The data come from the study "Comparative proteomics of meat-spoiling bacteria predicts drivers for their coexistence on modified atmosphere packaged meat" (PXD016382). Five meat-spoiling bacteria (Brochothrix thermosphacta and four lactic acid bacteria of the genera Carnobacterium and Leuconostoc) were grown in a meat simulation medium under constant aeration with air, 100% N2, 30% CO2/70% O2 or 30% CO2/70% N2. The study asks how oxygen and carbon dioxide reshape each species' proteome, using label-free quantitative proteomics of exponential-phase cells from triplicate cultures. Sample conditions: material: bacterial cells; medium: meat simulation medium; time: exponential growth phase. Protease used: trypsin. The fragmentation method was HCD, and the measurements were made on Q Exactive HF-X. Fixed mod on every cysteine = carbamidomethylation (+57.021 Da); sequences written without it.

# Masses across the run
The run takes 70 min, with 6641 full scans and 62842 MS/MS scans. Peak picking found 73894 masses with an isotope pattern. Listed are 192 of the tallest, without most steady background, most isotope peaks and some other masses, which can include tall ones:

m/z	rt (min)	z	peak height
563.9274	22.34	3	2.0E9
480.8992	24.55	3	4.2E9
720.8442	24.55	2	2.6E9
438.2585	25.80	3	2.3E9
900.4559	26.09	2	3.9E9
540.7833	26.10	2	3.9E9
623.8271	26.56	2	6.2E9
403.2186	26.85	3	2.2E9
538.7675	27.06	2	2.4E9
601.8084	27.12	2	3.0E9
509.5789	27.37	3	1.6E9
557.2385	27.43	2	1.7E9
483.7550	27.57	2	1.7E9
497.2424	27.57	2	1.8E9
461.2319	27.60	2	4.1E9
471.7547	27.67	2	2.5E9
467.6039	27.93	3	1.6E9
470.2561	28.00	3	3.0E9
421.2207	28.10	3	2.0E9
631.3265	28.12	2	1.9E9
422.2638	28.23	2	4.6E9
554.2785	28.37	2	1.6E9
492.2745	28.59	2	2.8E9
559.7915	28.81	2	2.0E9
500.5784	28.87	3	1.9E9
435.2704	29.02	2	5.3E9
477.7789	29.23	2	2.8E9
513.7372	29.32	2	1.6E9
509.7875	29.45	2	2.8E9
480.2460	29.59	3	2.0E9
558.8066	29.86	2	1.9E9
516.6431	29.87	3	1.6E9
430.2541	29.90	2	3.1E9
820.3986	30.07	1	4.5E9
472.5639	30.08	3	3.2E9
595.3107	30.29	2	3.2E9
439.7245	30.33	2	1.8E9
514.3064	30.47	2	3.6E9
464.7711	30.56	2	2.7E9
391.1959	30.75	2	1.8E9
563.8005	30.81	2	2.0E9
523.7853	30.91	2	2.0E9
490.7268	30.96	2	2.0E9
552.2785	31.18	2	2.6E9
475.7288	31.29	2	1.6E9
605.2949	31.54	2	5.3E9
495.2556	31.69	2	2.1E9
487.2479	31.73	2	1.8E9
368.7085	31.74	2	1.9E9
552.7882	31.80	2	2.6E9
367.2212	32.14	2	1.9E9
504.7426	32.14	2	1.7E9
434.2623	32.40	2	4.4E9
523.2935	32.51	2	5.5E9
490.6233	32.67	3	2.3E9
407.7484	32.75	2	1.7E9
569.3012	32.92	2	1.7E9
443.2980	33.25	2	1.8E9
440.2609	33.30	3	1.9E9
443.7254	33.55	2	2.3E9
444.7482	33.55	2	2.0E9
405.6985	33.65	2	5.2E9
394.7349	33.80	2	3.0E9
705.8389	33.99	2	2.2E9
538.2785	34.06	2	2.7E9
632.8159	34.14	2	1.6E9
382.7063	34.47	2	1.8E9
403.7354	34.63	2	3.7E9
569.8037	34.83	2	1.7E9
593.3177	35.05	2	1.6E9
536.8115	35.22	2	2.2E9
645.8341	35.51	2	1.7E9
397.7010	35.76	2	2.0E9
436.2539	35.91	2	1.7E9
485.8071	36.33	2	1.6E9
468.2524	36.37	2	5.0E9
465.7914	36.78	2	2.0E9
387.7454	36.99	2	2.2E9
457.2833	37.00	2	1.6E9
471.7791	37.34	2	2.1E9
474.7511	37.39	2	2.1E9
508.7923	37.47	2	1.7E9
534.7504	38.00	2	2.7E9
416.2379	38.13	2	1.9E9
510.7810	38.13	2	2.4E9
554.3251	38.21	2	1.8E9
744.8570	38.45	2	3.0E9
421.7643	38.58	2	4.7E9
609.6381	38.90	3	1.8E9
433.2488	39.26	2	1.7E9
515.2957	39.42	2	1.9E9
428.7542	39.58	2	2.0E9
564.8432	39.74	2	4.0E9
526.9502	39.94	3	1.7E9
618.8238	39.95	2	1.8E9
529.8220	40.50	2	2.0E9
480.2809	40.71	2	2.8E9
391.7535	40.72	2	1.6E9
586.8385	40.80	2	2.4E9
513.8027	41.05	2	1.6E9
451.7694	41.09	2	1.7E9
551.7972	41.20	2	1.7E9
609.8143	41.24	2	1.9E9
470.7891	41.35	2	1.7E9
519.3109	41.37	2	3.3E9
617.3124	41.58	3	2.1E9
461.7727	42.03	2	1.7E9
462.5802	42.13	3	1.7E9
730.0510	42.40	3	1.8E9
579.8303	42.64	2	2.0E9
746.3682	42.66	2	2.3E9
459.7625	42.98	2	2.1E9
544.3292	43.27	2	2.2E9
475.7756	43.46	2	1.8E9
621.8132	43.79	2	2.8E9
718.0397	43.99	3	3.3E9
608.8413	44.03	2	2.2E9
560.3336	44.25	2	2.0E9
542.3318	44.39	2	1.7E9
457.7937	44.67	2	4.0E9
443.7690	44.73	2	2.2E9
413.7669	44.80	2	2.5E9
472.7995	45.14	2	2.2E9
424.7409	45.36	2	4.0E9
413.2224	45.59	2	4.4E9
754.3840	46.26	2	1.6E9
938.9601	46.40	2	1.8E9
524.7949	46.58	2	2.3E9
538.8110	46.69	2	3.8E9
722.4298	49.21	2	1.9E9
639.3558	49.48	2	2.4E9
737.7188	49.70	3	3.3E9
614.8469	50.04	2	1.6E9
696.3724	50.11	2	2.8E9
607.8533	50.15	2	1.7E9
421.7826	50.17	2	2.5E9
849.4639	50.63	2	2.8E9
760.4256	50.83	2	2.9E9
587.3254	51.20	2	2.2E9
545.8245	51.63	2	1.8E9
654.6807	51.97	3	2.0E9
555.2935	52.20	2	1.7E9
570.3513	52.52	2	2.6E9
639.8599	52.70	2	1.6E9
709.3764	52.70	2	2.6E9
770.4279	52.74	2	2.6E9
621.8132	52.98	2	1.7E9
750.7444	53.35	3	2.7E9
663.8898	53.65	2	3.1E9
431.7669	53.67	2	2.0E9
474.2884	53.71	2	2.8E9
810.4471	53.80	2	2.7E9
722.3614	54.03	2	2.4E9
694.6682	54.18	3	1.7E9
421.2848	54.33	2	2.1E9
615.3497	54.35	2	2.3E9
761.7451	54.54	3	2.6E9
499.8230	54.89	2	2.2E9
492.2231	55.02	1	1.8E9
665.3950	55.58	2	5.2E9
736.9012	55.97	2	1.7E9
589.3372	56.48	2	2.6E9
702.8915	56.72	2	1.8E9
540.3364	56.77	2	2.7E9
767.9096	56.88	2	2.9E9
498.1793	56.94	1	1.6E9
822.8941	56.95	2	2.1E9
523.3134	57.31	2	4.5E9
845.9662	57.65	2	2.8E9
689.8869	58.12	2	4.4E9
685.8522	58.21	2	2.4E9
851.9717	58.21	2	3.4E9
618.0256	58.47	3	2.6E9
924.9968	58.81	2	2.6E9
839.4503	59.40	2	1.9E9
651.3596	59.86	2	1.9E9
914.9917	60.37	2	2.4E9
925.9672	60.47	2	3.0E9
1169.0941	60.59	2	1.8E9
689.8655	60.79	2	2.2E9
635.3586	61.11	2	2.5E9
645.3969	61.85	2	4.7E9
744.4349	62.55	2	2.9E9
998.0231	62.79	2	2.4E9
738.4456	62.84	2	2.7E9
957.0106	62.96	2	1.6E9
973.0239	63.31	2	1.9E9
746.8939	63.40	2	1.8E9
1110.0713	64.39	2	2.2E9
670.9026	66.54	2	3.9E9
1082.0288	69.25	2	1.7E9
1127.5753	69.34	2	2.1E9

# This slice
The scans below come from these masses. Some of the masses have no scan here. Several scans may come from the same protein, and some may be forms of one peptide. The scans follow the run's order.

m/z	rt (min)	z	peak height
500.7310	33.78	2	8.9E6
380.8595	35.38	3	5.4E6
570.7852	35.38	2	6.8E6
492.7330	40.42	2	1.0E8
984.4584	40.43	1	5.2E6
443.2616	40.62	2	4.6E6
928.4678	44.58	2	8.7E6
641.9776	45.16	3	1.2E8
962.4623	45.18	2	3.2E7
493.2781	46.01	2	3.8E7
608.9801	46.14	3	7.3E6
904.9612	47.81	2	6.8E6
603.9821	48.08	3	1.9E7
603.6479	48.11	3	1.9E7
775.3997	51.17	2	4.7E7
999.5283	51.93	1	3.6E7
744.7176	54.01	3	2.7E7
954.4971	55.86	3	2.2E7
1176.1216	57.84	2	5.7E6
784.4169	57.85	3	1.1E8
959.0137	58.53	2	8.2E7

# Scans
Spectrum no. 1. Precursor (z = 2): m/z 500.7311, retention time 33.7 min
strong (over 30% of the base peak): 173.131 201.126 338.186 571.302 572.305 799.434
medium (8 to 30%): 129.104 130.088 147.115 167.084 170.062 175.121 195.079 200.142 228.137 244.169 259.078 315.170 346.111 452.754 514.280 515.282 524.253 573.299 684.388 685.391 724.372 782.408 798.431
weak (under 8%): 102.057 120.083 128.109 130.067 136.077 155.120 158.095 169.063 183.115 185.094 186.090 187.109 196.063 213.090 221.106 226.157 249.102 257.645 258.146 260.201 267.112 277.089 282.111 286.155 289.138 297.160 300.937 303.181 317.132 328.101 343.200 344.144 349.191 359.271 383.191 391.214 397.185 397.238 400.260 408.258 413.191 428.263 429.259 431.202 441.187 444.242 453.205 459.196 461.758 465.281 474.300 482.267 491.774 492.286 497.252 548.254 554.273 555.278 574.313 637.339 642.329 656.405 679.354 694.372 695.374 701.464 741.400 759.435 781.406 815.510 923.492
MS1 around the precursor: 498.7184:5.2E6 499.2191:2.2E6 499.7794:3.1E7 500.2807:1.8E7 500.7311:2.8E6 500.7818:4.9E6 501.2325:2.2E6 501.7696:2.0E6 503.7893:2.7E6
Putative IDs:
1. EM[+15.9949]SLADYR - secure, 99%
Protein: Isoleucine--tRNA ligase (ileS, A0AAW9KAK8)
Peaks accounted for:
102.057 a1
136.077 Imm-Y
158.095 y1-17
175.121 y1
213.090 b2-64
259.078 b2-18
277.089 b2
338.186 y2
346.111 b3-18
459.196 b4-18
524.253 y4
637.339 y5
724.372 y6
Probably co-isolated: SLNLGPNQR (2+), giving b2 201.126, y2 303.181, b3 315.170, y4 514.280, y5 571.302, y6 684.388, y7 798.431

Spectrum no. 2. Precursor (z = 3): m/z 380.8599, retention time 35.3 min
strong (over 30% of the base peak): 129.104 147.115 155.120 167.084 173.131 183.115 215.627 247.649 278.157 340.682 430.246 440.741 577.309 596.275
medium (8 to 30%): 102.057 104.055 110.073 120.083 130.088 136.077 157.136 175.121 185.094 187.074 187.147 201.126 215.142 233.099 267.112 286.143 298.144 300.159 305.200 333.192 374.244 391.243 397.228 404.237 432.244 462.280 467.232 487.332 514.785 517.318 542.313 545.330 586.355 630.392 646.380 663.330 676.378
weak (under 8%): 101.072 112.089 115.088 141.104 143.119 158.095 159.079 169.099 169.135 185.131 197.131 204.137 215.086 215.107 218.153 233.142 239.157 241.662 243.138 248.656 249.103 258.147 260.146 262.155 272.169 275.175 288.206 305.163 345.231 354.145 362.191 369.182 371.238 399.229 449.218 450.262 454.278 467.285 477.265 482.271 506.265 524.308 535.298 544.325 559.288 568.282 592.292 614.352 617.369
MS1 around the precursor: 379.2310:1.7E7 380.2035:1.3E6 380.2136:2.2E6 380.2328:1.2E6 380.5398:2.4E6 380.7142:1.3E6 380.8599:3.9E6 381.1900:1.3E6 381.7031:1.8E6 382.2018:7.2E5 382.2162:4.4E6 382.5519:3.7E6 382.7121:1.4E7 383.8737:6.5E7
Putative IDs:
1. EMSLADYRR - secure, 99%
Protein: Isoleucine--tRNA ligase (ileS, A0AAW9KAK8)
Peaks accounted for:
102.057 a1
104.055 Imm-M
112.089 Imm-R-17
136.077 Imm-Y
158.095 y1-17
175.121 y1
233.099 a2
247.649 y3^2
300.159 internal-LAD
305.163 y4^2
340.682 y5^2
397.228 y6^2
440.741 y7^2
477.265 y3-17
506.265 y8^2
592.292 y4-17
663.330 y5-17
Probably co-isolated: HESLELPASR (3+), giving y2 262.155, b2 267.112, y3 333.192, b3 354.145, y4 430.246, b4 467.232, b5 596.275

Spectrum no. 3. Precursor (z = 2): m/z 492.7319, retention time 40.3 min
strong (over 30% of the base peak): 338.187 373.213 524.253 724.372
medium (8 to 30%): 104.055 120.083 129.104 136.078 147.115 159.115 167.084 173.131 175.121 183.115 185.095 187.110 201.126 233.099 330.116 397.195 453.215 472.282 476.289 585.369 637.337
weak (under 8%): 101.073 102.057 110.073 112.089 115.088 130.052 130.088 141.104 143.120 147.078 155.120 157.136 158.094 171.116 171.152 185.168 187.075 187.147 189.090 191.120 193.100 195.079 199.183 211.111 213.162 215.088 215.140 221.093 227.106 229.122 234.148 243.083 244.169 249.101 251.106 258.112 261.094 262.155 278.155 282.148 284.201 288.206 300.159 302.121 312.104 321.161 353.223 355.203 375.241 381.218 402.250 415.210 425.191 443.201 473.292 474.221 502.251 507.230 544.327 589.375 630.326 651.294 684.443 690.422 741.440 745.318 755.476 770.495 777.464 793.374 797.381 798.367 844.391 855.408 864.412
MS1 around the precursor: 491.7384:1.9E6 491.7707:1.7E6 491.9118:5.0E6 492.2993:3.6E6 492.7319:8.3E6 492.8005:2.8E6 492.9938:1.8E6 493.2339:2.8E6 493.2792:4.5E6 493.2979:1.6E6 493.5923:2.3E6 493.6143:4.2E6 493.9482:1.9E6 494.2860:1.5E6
Against scan 1, this peptide measures about 16.00 Da lighter. Recurring here: scan 1's y1, y2, y4, y5 and y6. Shifted by that mass: scan 1's b2 to 261.094.
Putative IDs:
1. EMSLADYR - secure, 99%
Protein: Isoleucine--tRNA ligase (ileS, A0AAW9KAK8)
Peaks accounted for:
102.057 a1
104.055 Imm-M
112.089 Imm-R-17
136.078 Imm-Y
158.094 y1-17
173.131 internal-SL-28
175.121 y1
183.115 internal-SL-18
187.075 internal-AD
201.126 internal-SL
233.099 a2
243.083 b2-18
261.094 b2
300.159 internal-LAD
321.161 y2-17
330.116 b3-18
338.187 y2
443.201 b4-18
453.215 y3
507.230 y4-17
524.253 y4
637.337 y5
724.372 y6
855.408 y7
Probably co-isolated: HEQNAAFMAAGIGR (3+), giving y4 402.250, y5 473.292, y6 544.327, b6 651.294, b7 798.367

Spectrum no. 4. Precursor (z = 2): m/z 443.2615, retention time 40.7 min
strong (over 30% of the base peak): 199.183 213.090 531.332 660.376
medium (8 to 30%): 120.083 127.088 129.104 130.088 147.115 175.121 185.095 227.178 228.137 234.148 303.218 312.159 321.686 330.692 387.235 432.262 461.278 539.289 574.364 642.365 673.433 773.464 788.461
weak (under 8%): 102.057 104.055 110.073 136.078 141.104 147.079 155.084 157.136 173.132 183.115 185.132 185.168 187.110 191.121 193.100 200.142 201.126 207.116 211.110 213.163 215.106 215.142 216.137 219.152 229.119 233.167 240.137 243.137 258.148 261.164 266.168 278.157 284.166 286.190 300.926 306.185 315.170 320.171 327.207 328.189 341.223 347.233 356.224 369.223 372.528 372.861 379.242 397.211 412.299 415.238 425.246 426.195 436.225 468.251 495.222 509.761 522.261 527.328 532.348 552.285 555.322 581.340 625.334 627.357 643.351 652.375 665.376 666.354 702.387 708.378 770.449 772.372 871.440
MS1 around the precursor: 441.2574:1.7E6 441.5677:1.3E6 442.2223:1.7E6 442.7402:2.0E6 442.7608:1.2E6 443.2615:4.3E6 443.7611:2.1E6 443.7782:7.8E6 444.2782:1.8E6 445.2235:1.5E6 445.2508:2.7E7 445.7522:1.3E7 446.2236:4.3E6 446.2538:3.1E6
Putative IDs:
1. DPVLSNLK - favoured, 80%
2. PDVLSNLK - outside chance, 5%
3. another sequence or form - outside chance, 15%
These differ by one swap of neighbours.
Protein: Uncharacterized protein (CKN69_02085, A0A7Z8G5U9), if the peptide is right
Peaks accounted for (top candidate):
129.104 y1-18
130.088 y1-17
147.115 y1
185.095 a2
213.090 b2
284.166 a3
312.159 b3
425.246 b4
461.278 y4
574.364 y5
673.433 y6

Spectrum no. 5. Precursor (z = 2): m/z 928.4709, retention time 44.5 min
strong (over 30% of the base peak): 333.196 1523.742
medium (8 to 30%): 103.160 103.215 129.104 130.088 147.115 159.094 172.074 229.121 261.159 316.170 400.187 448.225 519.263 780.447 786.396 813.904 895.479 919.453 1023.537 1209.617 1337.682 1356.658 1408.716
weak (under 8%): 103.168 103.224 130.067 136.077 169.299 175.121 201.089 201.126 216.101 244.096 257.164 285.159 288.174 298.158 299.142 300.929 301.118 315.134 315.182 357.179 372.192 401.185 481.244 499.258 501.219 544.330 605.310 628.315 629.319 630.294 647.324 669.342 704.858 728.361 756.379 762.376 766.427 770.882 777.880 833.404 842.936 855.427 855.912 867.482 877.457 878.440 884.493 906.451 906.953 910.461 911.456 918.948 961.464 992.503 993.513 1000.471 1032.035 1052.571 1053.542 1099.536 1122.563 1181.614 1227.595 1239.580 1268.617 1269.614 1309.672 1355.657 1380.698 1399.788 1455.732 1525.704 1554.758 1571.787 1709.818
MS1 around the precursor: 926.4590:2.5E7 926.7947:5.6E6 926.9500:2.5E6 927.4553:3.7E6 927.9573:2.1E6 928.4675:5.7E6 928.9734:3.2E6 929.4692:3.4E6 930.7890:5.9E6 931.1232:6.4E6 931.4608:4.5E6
Putative IDs:
1. GNLPVREEQWQADWK - secure, 99%
Protein: Isoleucine--tRNA ligase (ileS, A0AAW9KAK8)
Peaks accounted for:
129.104 y1-18
130.088 y1-17
147.115 y1
159.094 Imm-W
172.074 b2
257.164 a3
285.159 b3
315.134 internal-QAD
316.170 y2-17
333.196 y2
448.225 y3
501.219 internal-WQAD
519.263 y4
605.310 b10^2
629.319 y5-18
630.294 y5-17
647.324 y5
669.342 b11^2
704.858 b12^2
762.376 b13^2
766.427 b7
777.880 y12-17^2
786.396 y12^2
833.404 y6
842.936 y13^2
867.482 a8
877.457 b8-18
878.440 b8-17
895.479 b8
961.464 y7
1023.537 b9
1181.614 a10
1209.617 b10
1337.682 b11
1408.716 b12
1523.742 b13
1554.758 y12-17
1571.787 y12
1709.818 b14

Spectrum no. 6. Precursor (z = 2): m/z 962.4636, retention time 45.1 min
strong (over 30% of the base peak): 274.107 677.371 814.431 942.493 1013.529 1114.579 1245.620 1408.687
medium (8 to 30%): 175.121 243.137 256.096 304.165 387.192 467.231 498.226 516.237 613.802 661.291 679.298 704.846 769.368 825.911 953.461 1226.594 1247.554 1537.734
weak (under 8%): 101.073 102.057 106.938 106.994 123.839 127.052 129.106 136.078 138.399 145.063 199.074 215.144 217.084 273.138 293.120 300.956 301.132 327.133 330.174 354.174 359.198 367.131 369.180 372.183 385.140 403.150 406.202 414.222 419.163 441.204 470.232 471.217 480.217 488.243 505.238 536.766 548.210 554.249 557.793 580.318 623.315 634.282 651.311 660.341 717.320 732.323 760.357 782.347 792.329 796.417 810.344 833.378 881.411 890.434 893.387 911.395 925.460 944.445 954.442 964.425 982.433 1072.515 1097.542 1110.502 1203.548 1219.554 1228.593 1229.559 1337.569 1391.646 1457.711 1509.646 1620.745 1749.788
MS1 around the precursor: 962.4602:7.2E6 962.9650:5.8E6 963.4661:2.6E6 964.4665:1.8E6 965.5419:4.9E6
Putative IDs:
1. GSELEYMTAQHPLYER - secure, 99%
Protein: Isoleucine--tRNA ligase (ileS, A0AAW9KAK8)
Peaks accounted for:
101.073 Imm-Q
102.057 Imm-E
127.052 b2-18
136.078 Imm-Y
145.063 b2
175.121 y1
199.074 internal-SE-18
215.144 internal-EL-28
217.084 internal-SE
243.137 internal-EL
256.096 b3-18
274.107 b3
304.165 y2
354.174 internal-ELE-18
359.198 a4
369.180 b4-18
372.183 internal-ELE
387.192 b4
406.202 internal-LEY
467.231 y3
488.243 a5
498.226 b5-18
516.237 b5
557.793 y9^2
580.318 y4
623.315 y10^2
651.311 a6
660.341 y5-17
661.291 b6-18
677.371 y5
679.298 b6
704.846 y11^2
760.357 y12-18^2
769.368 y12^2
782.347 a7
792.329 b7-18
796.417 y6-18
810.344 b7
814.431 y6
825.911 y13^2
890.434 y14^2
893.387 b8-18
911.395 b8
925.460 y7-17
942.493 y7
953.461 precursor-18^2
954.442 a9
964.425 b9-18
982.433 b9
1013.529 y8
1097.542 y9-17
1110.502 b10
1114.579 y9
1219.554 a11
1228.593 y10-17
1245.620 y10
1247.554 b11
1408.687 y11
1537.734 y12
1620.745 b14
1749.788 b15

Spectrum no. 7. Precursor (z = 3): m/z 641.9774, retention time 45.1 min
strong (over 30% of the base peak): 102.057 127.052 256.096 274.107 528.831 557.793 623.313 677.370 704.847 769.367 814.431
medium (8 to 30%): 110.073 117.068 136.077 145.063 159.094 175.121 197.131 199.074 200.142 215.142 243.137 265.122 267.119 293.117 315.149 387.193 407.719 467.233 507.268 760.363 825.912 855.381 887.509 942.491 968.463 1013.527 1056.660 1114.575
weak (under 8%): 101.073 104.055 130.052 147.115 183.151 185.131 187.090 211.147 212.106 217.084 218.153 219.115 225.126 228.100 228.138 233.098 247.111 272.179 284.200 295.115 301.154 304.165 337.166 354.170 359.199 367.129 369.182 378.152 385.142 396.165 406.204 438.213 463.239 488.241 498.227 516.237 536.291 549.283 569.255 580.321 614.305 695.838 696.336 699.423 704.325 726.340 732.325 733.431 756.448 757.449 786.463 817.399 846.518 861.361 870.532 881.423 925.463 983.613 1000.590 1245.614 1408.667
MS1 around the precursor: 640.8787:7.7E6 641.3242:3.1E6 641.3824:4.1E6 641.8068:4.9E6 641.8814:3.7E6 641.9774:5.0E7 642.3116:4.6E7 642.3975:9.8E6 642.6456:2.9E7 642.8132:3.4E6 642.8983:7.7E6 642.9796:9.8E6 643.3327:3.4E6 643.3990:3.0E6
Same neutral mass as scan 6, at another charge and at about the same time. The peaks in common include scan 6's y8, y9, y9^2, y10, y10^2, y11^2, y12^2 and y13^2.
Putative IDs:
1. GSELEYMTAQHPLYER - secure, 99%
Protein: Isoleucine--tRNA ligase (ileS, A0AAW9KAK8)
Peaks accounted for:
101.073 Imm-Q
102.057 Imm-E
104.055 Imm-M
110.073 Imm-H
117.068 a2
127.052 b2-18
136.077 Imm-Y
145.063 b2
175.121 y1
183.151 internal-PL-28
199.074 internal-SE-18
211.147 internal-PL
215.142 internal-EL-28
217.084 internal-SE
225.126 internal-EL-18
233.098 internal-MT
243.137 internal-EL
256.096 b3-18
265.122 internal-EY-28
267.119 internal-YM-28
274.107 b3
293.117 internal-EY
295.115 internal-YM
301.154 internal-TAQ
304.165 y2
337.166 internal-AQH
359.199 a4
369.182 b4-18
378.152 internal-YMT-18
387.193 b4
396.165 internal-YMT
406.204 internal-LEY
407.719 y6^2
438.213 internal-TAQH
463.239 y7-17^2
467.233 y3
488.241 a5
498.227 b5-18
507.268 y8^2
516.237 b5
549.283 y9-17^2
557.793 y9^2
580.321 y4
614.305 y10-18^2
623.313 y10^2
677.370 y5
695.838 y11-18^2
696.336 y11-17^2
704.847 y11^2
760.363 y12-18^2
769.367 y12^2
814.431 y6
817.399 y13-17^2
825.912 y13^2
881.423 y14-18^2
925.463 y7-17
942.491 y7
1013.527 y8
1114.575 y9
1245.614 y10
Probably co-isolated: GAWLEYETDAK (2+), giving y1 147.115, y2 218.153, b3 315.149, y6 726.340, y7 855.381, y8 968.463

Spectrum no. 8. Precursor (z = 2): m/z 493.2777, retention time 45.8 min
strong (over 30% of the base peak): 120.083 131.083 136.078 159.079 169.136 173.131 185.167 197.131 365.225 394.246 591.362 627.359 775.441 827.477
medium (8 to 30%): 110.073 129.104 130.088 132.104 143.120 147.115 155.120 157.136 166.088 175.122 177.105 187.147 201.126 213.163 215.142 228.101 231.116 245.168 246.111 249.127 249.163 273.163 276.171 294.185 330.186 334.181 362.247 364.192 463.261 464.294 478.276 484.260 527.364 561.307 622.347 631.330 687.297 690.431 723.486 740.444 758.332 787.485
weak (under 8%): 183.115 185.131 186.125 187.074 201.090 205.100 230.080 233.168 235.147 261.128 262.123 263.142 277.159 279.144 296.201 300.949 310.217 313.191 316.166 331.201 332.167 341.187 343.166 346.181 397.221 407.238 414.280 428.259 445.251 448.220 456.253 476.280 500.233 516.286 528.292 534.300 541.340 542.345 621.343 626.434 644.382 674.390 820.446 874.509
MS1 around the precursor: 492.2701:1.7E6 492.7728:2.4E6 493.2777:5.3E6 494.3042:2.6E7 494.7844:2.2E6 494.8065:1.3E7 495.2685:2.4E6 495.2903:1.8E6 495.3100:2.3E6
Putative IDs:
1. SASIYVAFK - secure, 99%
Protein: Isoleucine--tRNA ligase (ileS, A0AAW9KAK8)
Peaks accounted for:
120.083 Imm-F
129.104 y1-18
130.088 y1-17
131.083 a2
136.078 Imm-Y
147.115 y1
159.079 b2
228.101 b3-18
246.111 b3
277.159 y2-17
294.185 y2
334.181 internal-YVA
341.187 b4-18
346.181 internal-SIY-18
364.192 internal-SIY
365.225 y3
463.261 internal-SIYV
464.294 y4
627.359 y5
740.444 y6
827.477 y7

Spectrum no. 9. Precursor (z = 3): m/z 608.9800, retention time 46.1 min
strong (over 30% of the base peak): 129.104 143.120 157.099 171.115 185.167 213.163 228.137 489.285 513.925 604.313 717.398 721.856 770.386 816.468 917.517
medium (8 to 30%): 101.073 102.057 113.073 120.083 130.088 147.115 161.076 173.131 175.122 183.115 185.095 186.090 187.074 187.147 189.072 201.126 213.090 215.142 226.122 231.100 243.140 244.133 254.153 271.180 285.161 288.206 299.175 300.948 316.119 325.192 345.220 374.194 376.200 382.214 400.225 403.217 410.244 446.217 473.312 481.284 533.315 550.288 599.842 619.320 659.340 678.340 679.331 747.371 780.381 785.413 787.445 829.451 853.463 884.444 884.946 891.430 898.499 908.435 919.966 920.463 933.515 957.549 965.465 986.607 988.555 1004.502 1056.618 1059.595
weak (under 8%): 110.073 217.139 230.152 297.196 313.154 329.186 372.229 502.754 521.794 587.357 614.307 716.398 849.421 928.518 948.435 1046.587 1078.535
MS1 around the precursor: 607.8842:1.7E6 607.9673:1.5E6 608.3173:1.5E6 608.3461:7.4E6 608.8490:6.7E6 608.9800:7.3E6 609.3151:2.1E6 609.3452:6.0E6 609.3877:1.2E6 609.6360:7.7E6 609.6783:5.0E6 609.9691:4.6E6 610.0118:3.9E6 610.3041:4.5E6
Putative IDs:
1. M[+15.9949]KETLQLGQTEFPMR - probable, 90%
Protein: Isoleucine--tRNA ligase (ileS, A0AAW9KAK8)
Peaks accounted for:
101.073 Imm-Q
102.057 Imm-E
120.083 Imm-F
175.122 y1
374.194 b6^2
403.217 y3
550.288 y4
619.320 b5
679.331 y5
747.371 b6
780.381 y6
908.435 y7
948.435 y8-17
965.465 y8
1078.535 y9
Probably co-isolated: GVAATVIDISNR (2+), giving b2 157.099, b3 228.137, b4 299.175, y3 376.200, b5 400.225, y4 489.285, y5 604.313, y6 717.398, y7 816.468, y8 917.517, y9 988.555, y10 1059.595

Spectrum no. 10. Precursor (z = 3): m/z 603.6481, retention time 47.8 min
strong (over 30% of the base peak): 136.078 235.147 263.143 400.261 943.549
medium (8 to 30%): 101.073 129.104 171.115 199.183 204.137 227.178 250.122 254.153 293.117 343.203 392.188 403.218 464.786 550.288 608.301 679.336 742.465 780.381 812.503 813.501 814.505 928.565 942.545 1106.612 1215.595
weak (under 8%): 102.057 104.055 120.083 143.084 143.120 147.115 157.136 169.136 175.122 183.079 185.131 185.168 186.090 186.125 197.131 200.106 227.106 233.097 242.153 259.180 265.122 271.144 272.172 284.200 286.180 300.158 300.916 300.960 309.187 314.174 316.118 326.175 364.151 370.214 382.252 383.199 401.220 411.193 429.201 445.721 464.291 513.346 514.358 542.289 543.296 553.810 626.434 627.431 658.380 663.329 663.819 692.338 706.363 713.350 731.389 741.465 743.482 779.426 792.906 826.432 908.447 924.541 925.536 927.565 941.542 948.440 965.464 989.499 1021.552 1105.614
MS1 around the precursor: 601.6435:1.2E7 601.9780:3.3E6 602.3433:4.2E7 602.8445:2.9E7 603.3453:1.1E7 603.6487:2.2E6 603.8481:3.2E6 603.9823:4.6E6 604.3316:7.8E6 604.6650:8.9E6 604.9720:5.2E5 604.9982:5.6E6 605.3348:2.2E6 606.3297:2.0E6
Compared with scan 9, this peptide measures about 16.00 Da lighter. Recurring here: that scan's y1, y3, y4, y5, y6, y7 and y8. Shifted by that mass: that scan's b6 to 731.389.
Putative IDs:
1. MKETLQLGQTEFPMR - probable, 90%
Protein: Isoleucine--tRNA ligase (ileS, A0AAW9KAK8)
Peaks accounted for:
101.073 Imm-Q
102.057 Imm-E
104.055 Imm-M
120.083 Imm-F
175.122 y1
403.218 y3
445.721 y7-18^2
550.288 y4
679.336 y5
731.389 b6
780.381 y6
908.447 y7
948.440 y8-17
965.464 y8
Probably co-isolated: VYEADLIPVGK (2+), giving y1 147.115, y2 204.137, b2 263.143, b3 392.188, y4 400.261, y5 513.346, y6 626.434, y7 741.465, y8 812.503, y9 941.542

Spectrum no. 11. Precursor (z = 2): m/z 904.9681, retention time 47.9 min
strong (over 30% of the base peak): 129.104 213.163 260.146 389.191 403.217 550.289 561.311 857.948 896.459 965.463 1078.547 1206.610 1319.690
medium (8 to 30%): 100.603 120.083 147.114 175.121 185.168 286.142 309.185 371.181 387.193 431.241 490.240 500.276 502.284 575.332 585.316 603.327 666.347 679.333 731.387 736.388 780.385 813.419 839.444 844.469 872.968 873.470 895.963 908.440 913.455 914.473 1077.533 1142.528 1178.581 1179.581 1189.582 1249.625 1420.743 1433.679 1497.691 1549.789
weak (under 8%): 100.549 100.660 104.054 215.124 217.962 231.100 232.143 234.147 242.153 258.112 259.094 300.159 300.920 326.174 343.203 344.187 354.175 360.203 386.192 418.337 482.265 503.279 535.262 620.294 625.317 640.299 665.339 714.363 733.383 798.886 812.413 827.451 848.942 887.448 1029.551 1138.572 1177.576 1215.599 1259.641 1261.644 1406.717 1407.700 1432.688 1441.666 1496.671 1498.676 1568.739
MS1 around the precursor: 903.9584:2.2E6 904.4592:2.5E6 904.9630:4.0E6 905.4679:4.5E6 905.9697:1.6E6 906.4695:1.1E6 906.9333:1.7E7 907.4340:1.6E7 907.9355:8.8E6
Same neutral mass as scan 10, in a different charge state and at about the same time. The peaks in common include scan 10's b6, y1, y3, y4, y5, y6, y7 and y8.
Putative IDs:
1. MKETLQLGQTEFPMR - secure, 99%
Protein: Isoleucine--tRNA ligase (ileS, A0AAW9KAK8)
Peaks accounted for:
104.054 Imm-M
120.083 Imm-F
175.121 y1
231.100 internal-ET
242.153 internal-LQ
260.146 b2
326.174 internal-ETL-18
343.203 internal-TLQ
344.187 internal-ETL
371.181 b3-18
386.192 y3-17
389.191 b3
403.217 y3
490.240 b4
550.289 y4
575.332 a5
585.316 b5-18
603.327 b5
679.333 y5
714.363 b6-17
731.387 b6
780.385 y6
827.451 b7-17
839.444 y14^2
844.469 b7
895.963 precursor-18^2
896.459 precursor-17^2
908.440 y7
965.463 y8
1029.551 b9
1078.547 y9
1189.582 y10-17
1206.610 y10
1259.641 b11
1319.690 y11
1406.717 b12
1420.743 y12
1549.789 y13

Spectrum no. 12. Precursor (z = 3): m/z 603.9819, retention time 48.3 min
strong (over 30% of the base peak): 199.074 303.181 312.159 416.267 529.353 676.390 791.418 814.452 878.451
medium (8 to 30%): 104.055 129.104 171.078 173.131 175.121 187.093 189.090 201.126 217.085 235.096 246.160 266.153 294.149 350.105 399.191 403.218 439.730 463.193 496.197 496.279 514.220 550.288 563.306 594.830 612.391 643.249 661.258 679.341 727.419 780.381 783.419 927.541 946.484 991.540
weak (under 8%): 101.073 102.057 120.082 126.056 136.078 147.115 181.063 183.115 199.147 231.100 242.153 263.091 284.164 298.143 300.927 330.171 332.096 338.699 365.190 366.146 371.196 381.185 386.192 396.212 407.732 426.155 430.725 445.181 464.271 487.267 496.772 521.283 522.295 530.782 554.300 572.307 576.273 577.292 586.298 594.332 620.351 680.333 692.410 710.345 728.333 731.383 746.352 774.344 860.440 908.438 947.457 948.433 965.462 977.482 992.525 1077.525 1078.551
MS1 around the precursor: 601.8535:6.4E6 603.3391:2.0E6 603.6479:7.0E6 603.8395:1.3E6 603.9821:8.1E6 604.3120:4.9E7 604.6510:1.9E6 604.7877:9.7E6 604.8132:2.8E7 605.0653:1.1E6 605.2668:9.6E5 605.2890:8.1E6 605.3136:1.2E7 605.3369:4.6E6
Putative IDs:
1. MKETLQLGQTEFPMR picked at isotope +1 - probable, 90%
Protein: Isoleucine--tRNA ligase (ileS, A0AAW9KAK8)
Peaks accounted for:
101.073 Imm-Q
102.057 Imm-E
104.055 Imm-M
120.082 Imm-F
175.121 y1
386.192 y3-17
403.218 y3
550.288 y4
586.298 b5-17
731.383 b6
780.381 y6
908.438 y7
947.457 y8-18
948.433 y8-17
965.462 y8
1078.551 y9

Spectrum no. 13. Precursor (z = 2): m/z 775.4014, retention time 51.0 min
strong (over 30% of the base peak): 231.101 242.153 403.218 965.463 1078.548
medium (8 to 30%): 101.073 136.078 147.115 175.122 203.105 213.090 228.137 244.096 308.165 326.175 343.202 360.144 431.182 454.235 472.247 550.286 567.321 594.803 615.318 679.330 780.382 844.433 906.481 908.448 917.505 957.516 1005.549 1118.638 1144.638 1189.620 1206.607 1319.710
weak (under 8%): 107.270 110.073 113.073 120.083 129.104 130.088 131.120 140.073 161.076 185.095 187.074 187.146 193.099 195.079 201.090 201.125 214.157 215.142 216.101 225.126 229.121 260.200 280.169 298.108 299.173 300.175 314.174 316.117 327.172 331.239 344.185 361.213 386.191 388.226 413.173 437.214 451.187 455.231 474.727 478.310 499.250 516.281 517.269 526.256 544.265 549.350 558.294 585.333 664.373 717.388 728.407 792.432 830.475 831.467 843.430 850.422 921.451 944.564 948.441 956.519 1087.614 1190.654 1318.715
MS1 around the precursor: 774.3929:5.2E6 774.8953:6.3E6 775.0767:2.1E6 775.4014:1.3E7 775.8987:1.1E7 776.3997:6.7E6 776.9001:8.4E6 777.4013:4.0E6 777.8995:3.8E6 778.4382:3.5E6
Compared with scan 11, this peptide measures about 259.13 Da lighter. Shared peaks include scan 11's y4, y5, y6, y7, y8, y9, y10 and y11. Moved by the same mass: that scan's b4 to 231.101 (b2 here), b5 to 344.185 (b3 here), b6 to 472.247 (b4 here), b7 to 585.333 (b5 here).
Putative IDs:
1. ETLQLGQTEFPMR - secure, 99%
Protein: Isoleucine--tRNA ligase (ileS, A0AAW9KAK8)
Peaks accounted for:
101.073 Imm-Q
120.083 Imm-F
175.122 y1
187.146 internal-TL-28
203.105 a2
213.090 b2-18
214.157 internal-LQ-28
215.142 internal-TL
231.101 b2
242.153 internal-LQ
299.173 internal-QLG
326.175 b3-18
343.202 internal-TLQ
344.185 b3
386.191 y3-17
403.218 y3
454.235 b4-18
472.247 b4
474.727 y8-17^2
550.286 y4
567.321 b5-18
585.333 b5
594.803 y10-18^2
679.330 y5
780.382 y6
908.448 y7
948.441 y8-17
965.463 y8
1078.548 y9
1206.607 y10
1319.710 y11

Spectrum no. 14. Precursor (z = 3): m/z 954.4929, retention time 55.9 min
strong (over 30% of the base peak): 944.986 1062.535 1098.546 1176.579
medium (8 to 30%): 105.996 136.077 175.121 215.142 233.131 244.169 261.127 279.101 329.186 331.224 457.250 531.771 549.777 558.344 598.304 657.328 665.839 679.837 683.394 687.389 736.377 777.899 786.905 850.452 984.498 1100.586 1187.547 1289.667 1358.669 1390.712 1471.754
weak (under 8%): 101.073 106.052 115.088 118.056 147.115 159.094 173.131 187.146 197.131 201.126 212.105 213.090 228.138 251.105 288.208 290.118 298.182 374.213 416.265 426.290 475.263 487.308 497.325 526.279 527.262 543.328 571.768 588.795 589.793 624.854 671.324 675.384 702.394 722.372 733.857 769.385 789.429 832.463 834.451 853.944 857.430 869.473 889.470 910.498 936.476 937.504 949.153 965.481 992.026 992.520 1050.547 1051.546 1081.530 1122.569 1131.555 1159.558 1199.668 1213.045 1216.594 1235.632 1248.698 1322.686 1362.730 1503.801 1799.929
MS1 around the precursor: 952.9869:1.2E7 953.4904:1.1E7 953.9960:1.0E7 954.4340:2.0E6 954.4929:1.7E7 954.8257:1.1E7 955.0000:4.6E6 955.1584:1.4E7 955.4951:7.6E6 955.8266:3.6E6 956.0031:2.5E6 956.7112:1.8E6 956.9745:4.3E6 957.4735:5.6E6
Putative IDs:
1. RLGVAGEWDNPYITLNPDYEAAQIR - secure, 99%
Protein: Isoleucine--tRNA ligase (ileS, A0AAW9KAK8)
Peaks accounted for:
101.073 Imm-Q
136.077 Imm-Y
159.094 Imm-W
175.121 y1
187.146 internal-IT-28
197.131 internal-IT-18
212.105 internal-NP
213.090 internal-PD
215.142 internal-IT
228.138 internal-LN
233.131 internal-PY-28
251.105 internal-DY-28
261.127 internal-PY
279.101 internal-DY
288.208 y2
329.186 internal-TLN
374.213 internal-PYI
416.265 y3
426.290 b4
475.263 internal-PYIT
487.308 y4
497.325 b5
531.771 y9^2
549.777 b10^2
558.344 y5
588.795 y10^2
589.793 b11-17^2
598.304 b11^2
671.324 b12-17^2
679.837 b12^2
683.394 b7
687.389 y6
702.394 internal-PYITLN
736.377 b13^2
777.899 b14-18^2
786.905 b14^2
850.452 y7
869.473 b8
965.481 y8
984.498 b9
1062.535 y9
1081.530 y18-17^2
1098.546 b10
1159.558 y10-17
1176.579 y10
1289.667 y11
1358.669 b12
1390.712 y12
1471.754 b13
1503.801 y13
1799.929 b16

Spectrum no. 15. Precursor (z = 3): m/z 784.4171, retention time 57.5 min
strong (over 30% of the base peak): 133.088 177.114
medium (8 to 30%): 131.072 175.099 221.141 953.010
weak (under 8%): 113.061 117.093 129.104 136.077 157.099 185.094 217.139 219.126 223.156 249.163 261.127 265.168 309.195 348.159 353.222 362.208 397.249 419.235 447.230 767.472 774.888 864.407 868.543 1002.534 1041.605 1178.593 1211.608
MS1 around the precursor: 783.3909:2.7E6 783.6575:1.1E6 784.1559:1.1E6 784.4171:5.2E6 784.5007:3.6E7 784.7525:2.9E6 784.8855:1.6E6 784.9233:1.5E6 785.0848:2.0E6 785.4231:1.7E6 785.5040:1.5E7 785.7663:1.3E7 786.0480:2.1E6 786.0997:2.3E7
Putative IDs:
1. SPYVPGWDTHGLPIEQVLTNK - probable, 90%
Protein: Isoleucine--tRNA ligase (ileS, A0AAW9KAK8)
Peaks accounted for:
129.104 y1-18
136.077 Imm-Y
157.099 a2
185.094 b2
348.159 b3
362.208 y3
419.235 a4
447.230 b4
953.010 y17^2
1041.605 y9

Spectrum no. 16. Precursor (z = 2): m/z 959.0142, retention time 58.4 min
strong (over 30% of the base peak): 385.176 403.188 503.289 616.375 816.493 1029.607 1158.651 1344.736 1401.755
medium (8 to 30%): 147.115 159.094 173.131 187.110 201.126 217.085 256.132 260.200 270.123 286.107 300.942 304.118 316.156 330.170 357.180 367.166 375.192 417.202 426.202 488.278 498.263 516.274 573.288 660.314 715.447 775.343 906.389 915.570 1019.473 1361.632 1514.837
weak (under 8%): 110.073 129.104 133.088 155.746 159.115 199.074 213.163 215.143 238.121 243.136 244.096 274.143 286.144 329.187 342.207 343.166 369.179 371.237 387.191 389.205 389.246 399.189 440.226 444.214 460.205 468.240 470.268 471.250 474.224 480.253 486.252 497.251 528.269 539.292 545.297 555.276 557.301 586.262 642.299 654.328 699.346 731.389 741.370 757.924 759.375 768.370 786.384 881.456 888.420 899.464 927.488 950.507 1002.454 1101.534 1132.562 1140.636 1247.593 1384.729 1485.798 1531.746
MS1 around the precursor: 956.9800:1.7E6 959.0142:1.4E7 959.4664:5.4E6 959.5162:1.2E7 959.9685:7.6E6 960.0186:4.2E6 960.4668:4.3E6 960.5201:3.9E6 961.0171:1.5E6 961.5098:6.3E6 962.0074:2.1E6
Putative IDs:
1. VSSEIGWENVTVLNELK - secure, 99%
Protein: Isoleucine--tRNA ligase (ileS, A0AAW9KAK8)
Peaks accounted for:
129.104 y1-18
147.115 y1
159.094 Imm-W
159.115 a2
187.110 b2
199.074 internal-SE-18
213.163 internal-VL
215.143 internal-EI-28
217.085 internal-SE
243.136 internal-EI
244.096 internal-EN
256.132 b3-18
260.200 y2
274.143 b3
286.107 internal-SSE-18
304.118 internal-SSE
330.170 internal-SEI
343.166 internal-ENV
357.180 internal-LNE
371.237 y3-18
375.192 a4
385.176 b4-18
389.246 y3
403.188 b4
417.202 internal-SSEI
470.268 internal-LNEL
488.278 a5
498.263 b5-18
503.289 y4
516.274 b5
616.375 y5
715.447 y6
741.370 b7-18
757.924 y13^2
759.375 b7
816.493 y7
888.420 b8
915.570 y8
950.507 precursor-17^2
1029.607 y9
1101.534 b10
1140.636 y10-18
1158.651 y10
1344.736 y11
1384.729 y12-17
1401.755 y12
1514.837 y13
Probably co-isolated: TVDAGINDLIMDYNLHN (2+), giving b2 201.126, y2 270.123, b3 316.156, b4 387.191, b5 444.214, y4 497.251, b6 557.301, y5 660.314, y6 775.343, b9 899.464, y7 906.389, y8 1019.473, y9 1132.562, y10 1247.593, y11 1361.632, y13 1531.746

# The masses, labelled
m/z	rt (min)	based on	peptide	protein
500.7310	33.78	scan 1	EM[+15.9949]SLADYR	ileS
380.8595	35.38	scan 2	EMSLADYRR	ileS
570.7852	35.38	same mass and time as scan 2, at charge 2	EMSLADYRR	ileS
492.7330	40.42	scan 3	EMSLADYR	ileS
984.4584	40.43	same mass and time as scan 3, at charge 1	EMSLADYR	ileS
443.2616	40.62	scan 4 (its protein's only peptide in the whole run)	DPVLSNLK (uncertain)	Uncharacterized protein (A0A7Z8G5U9), if the peptide is right (rests on one peptide)
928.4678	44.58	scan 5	GNLPVREEQWQADWK	ileS
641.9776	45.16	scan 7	GSELEYMTAQHPLYER	ileS
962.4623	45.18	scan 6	GSELEYMTAQHPLYER	ileS
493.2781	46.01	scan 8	SASIYVAFK	ileS
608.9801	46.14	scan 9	M[+15.9949]KETLQLGQTEFPMR	ileS
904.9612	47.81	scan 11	MKETLQLGQTEFPMR	ileS
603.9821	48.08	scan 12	MKETLQLGQTEFPMR picked at isotope +1	ileS
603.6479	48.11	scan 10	MKETLQLGQTEFPMR	ileS
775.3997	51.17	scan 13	ETLQLGQTEFPMR	ileS
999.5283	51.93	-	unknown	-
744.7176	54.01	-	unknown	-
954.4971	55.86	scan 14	RLGVAGEWDNPYITLNPDYEAAQIR	ileS
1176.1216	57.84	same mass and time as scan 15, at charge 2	SPYVPGWDTHGLPIEQVLTNK	ileS
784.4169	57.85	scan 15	SPYVPGWDTHGLPIEQVLTNK	ileS
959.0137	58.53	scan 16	VSSEIGWENVTVLNELK	ileS

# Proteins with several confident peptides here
- Scans 1, 2, 3, 5, 6, 7, 8, 9, 10, 11, 12, 13, 14, 15 and 16: 10 peptides of Isoleucine--tRNA ligase (ileS, A0AAW9KAK8). These scans cover residues 3-32, 88-108, 114-122, 141-165, 205-213 and 271-303 of its 927 residues.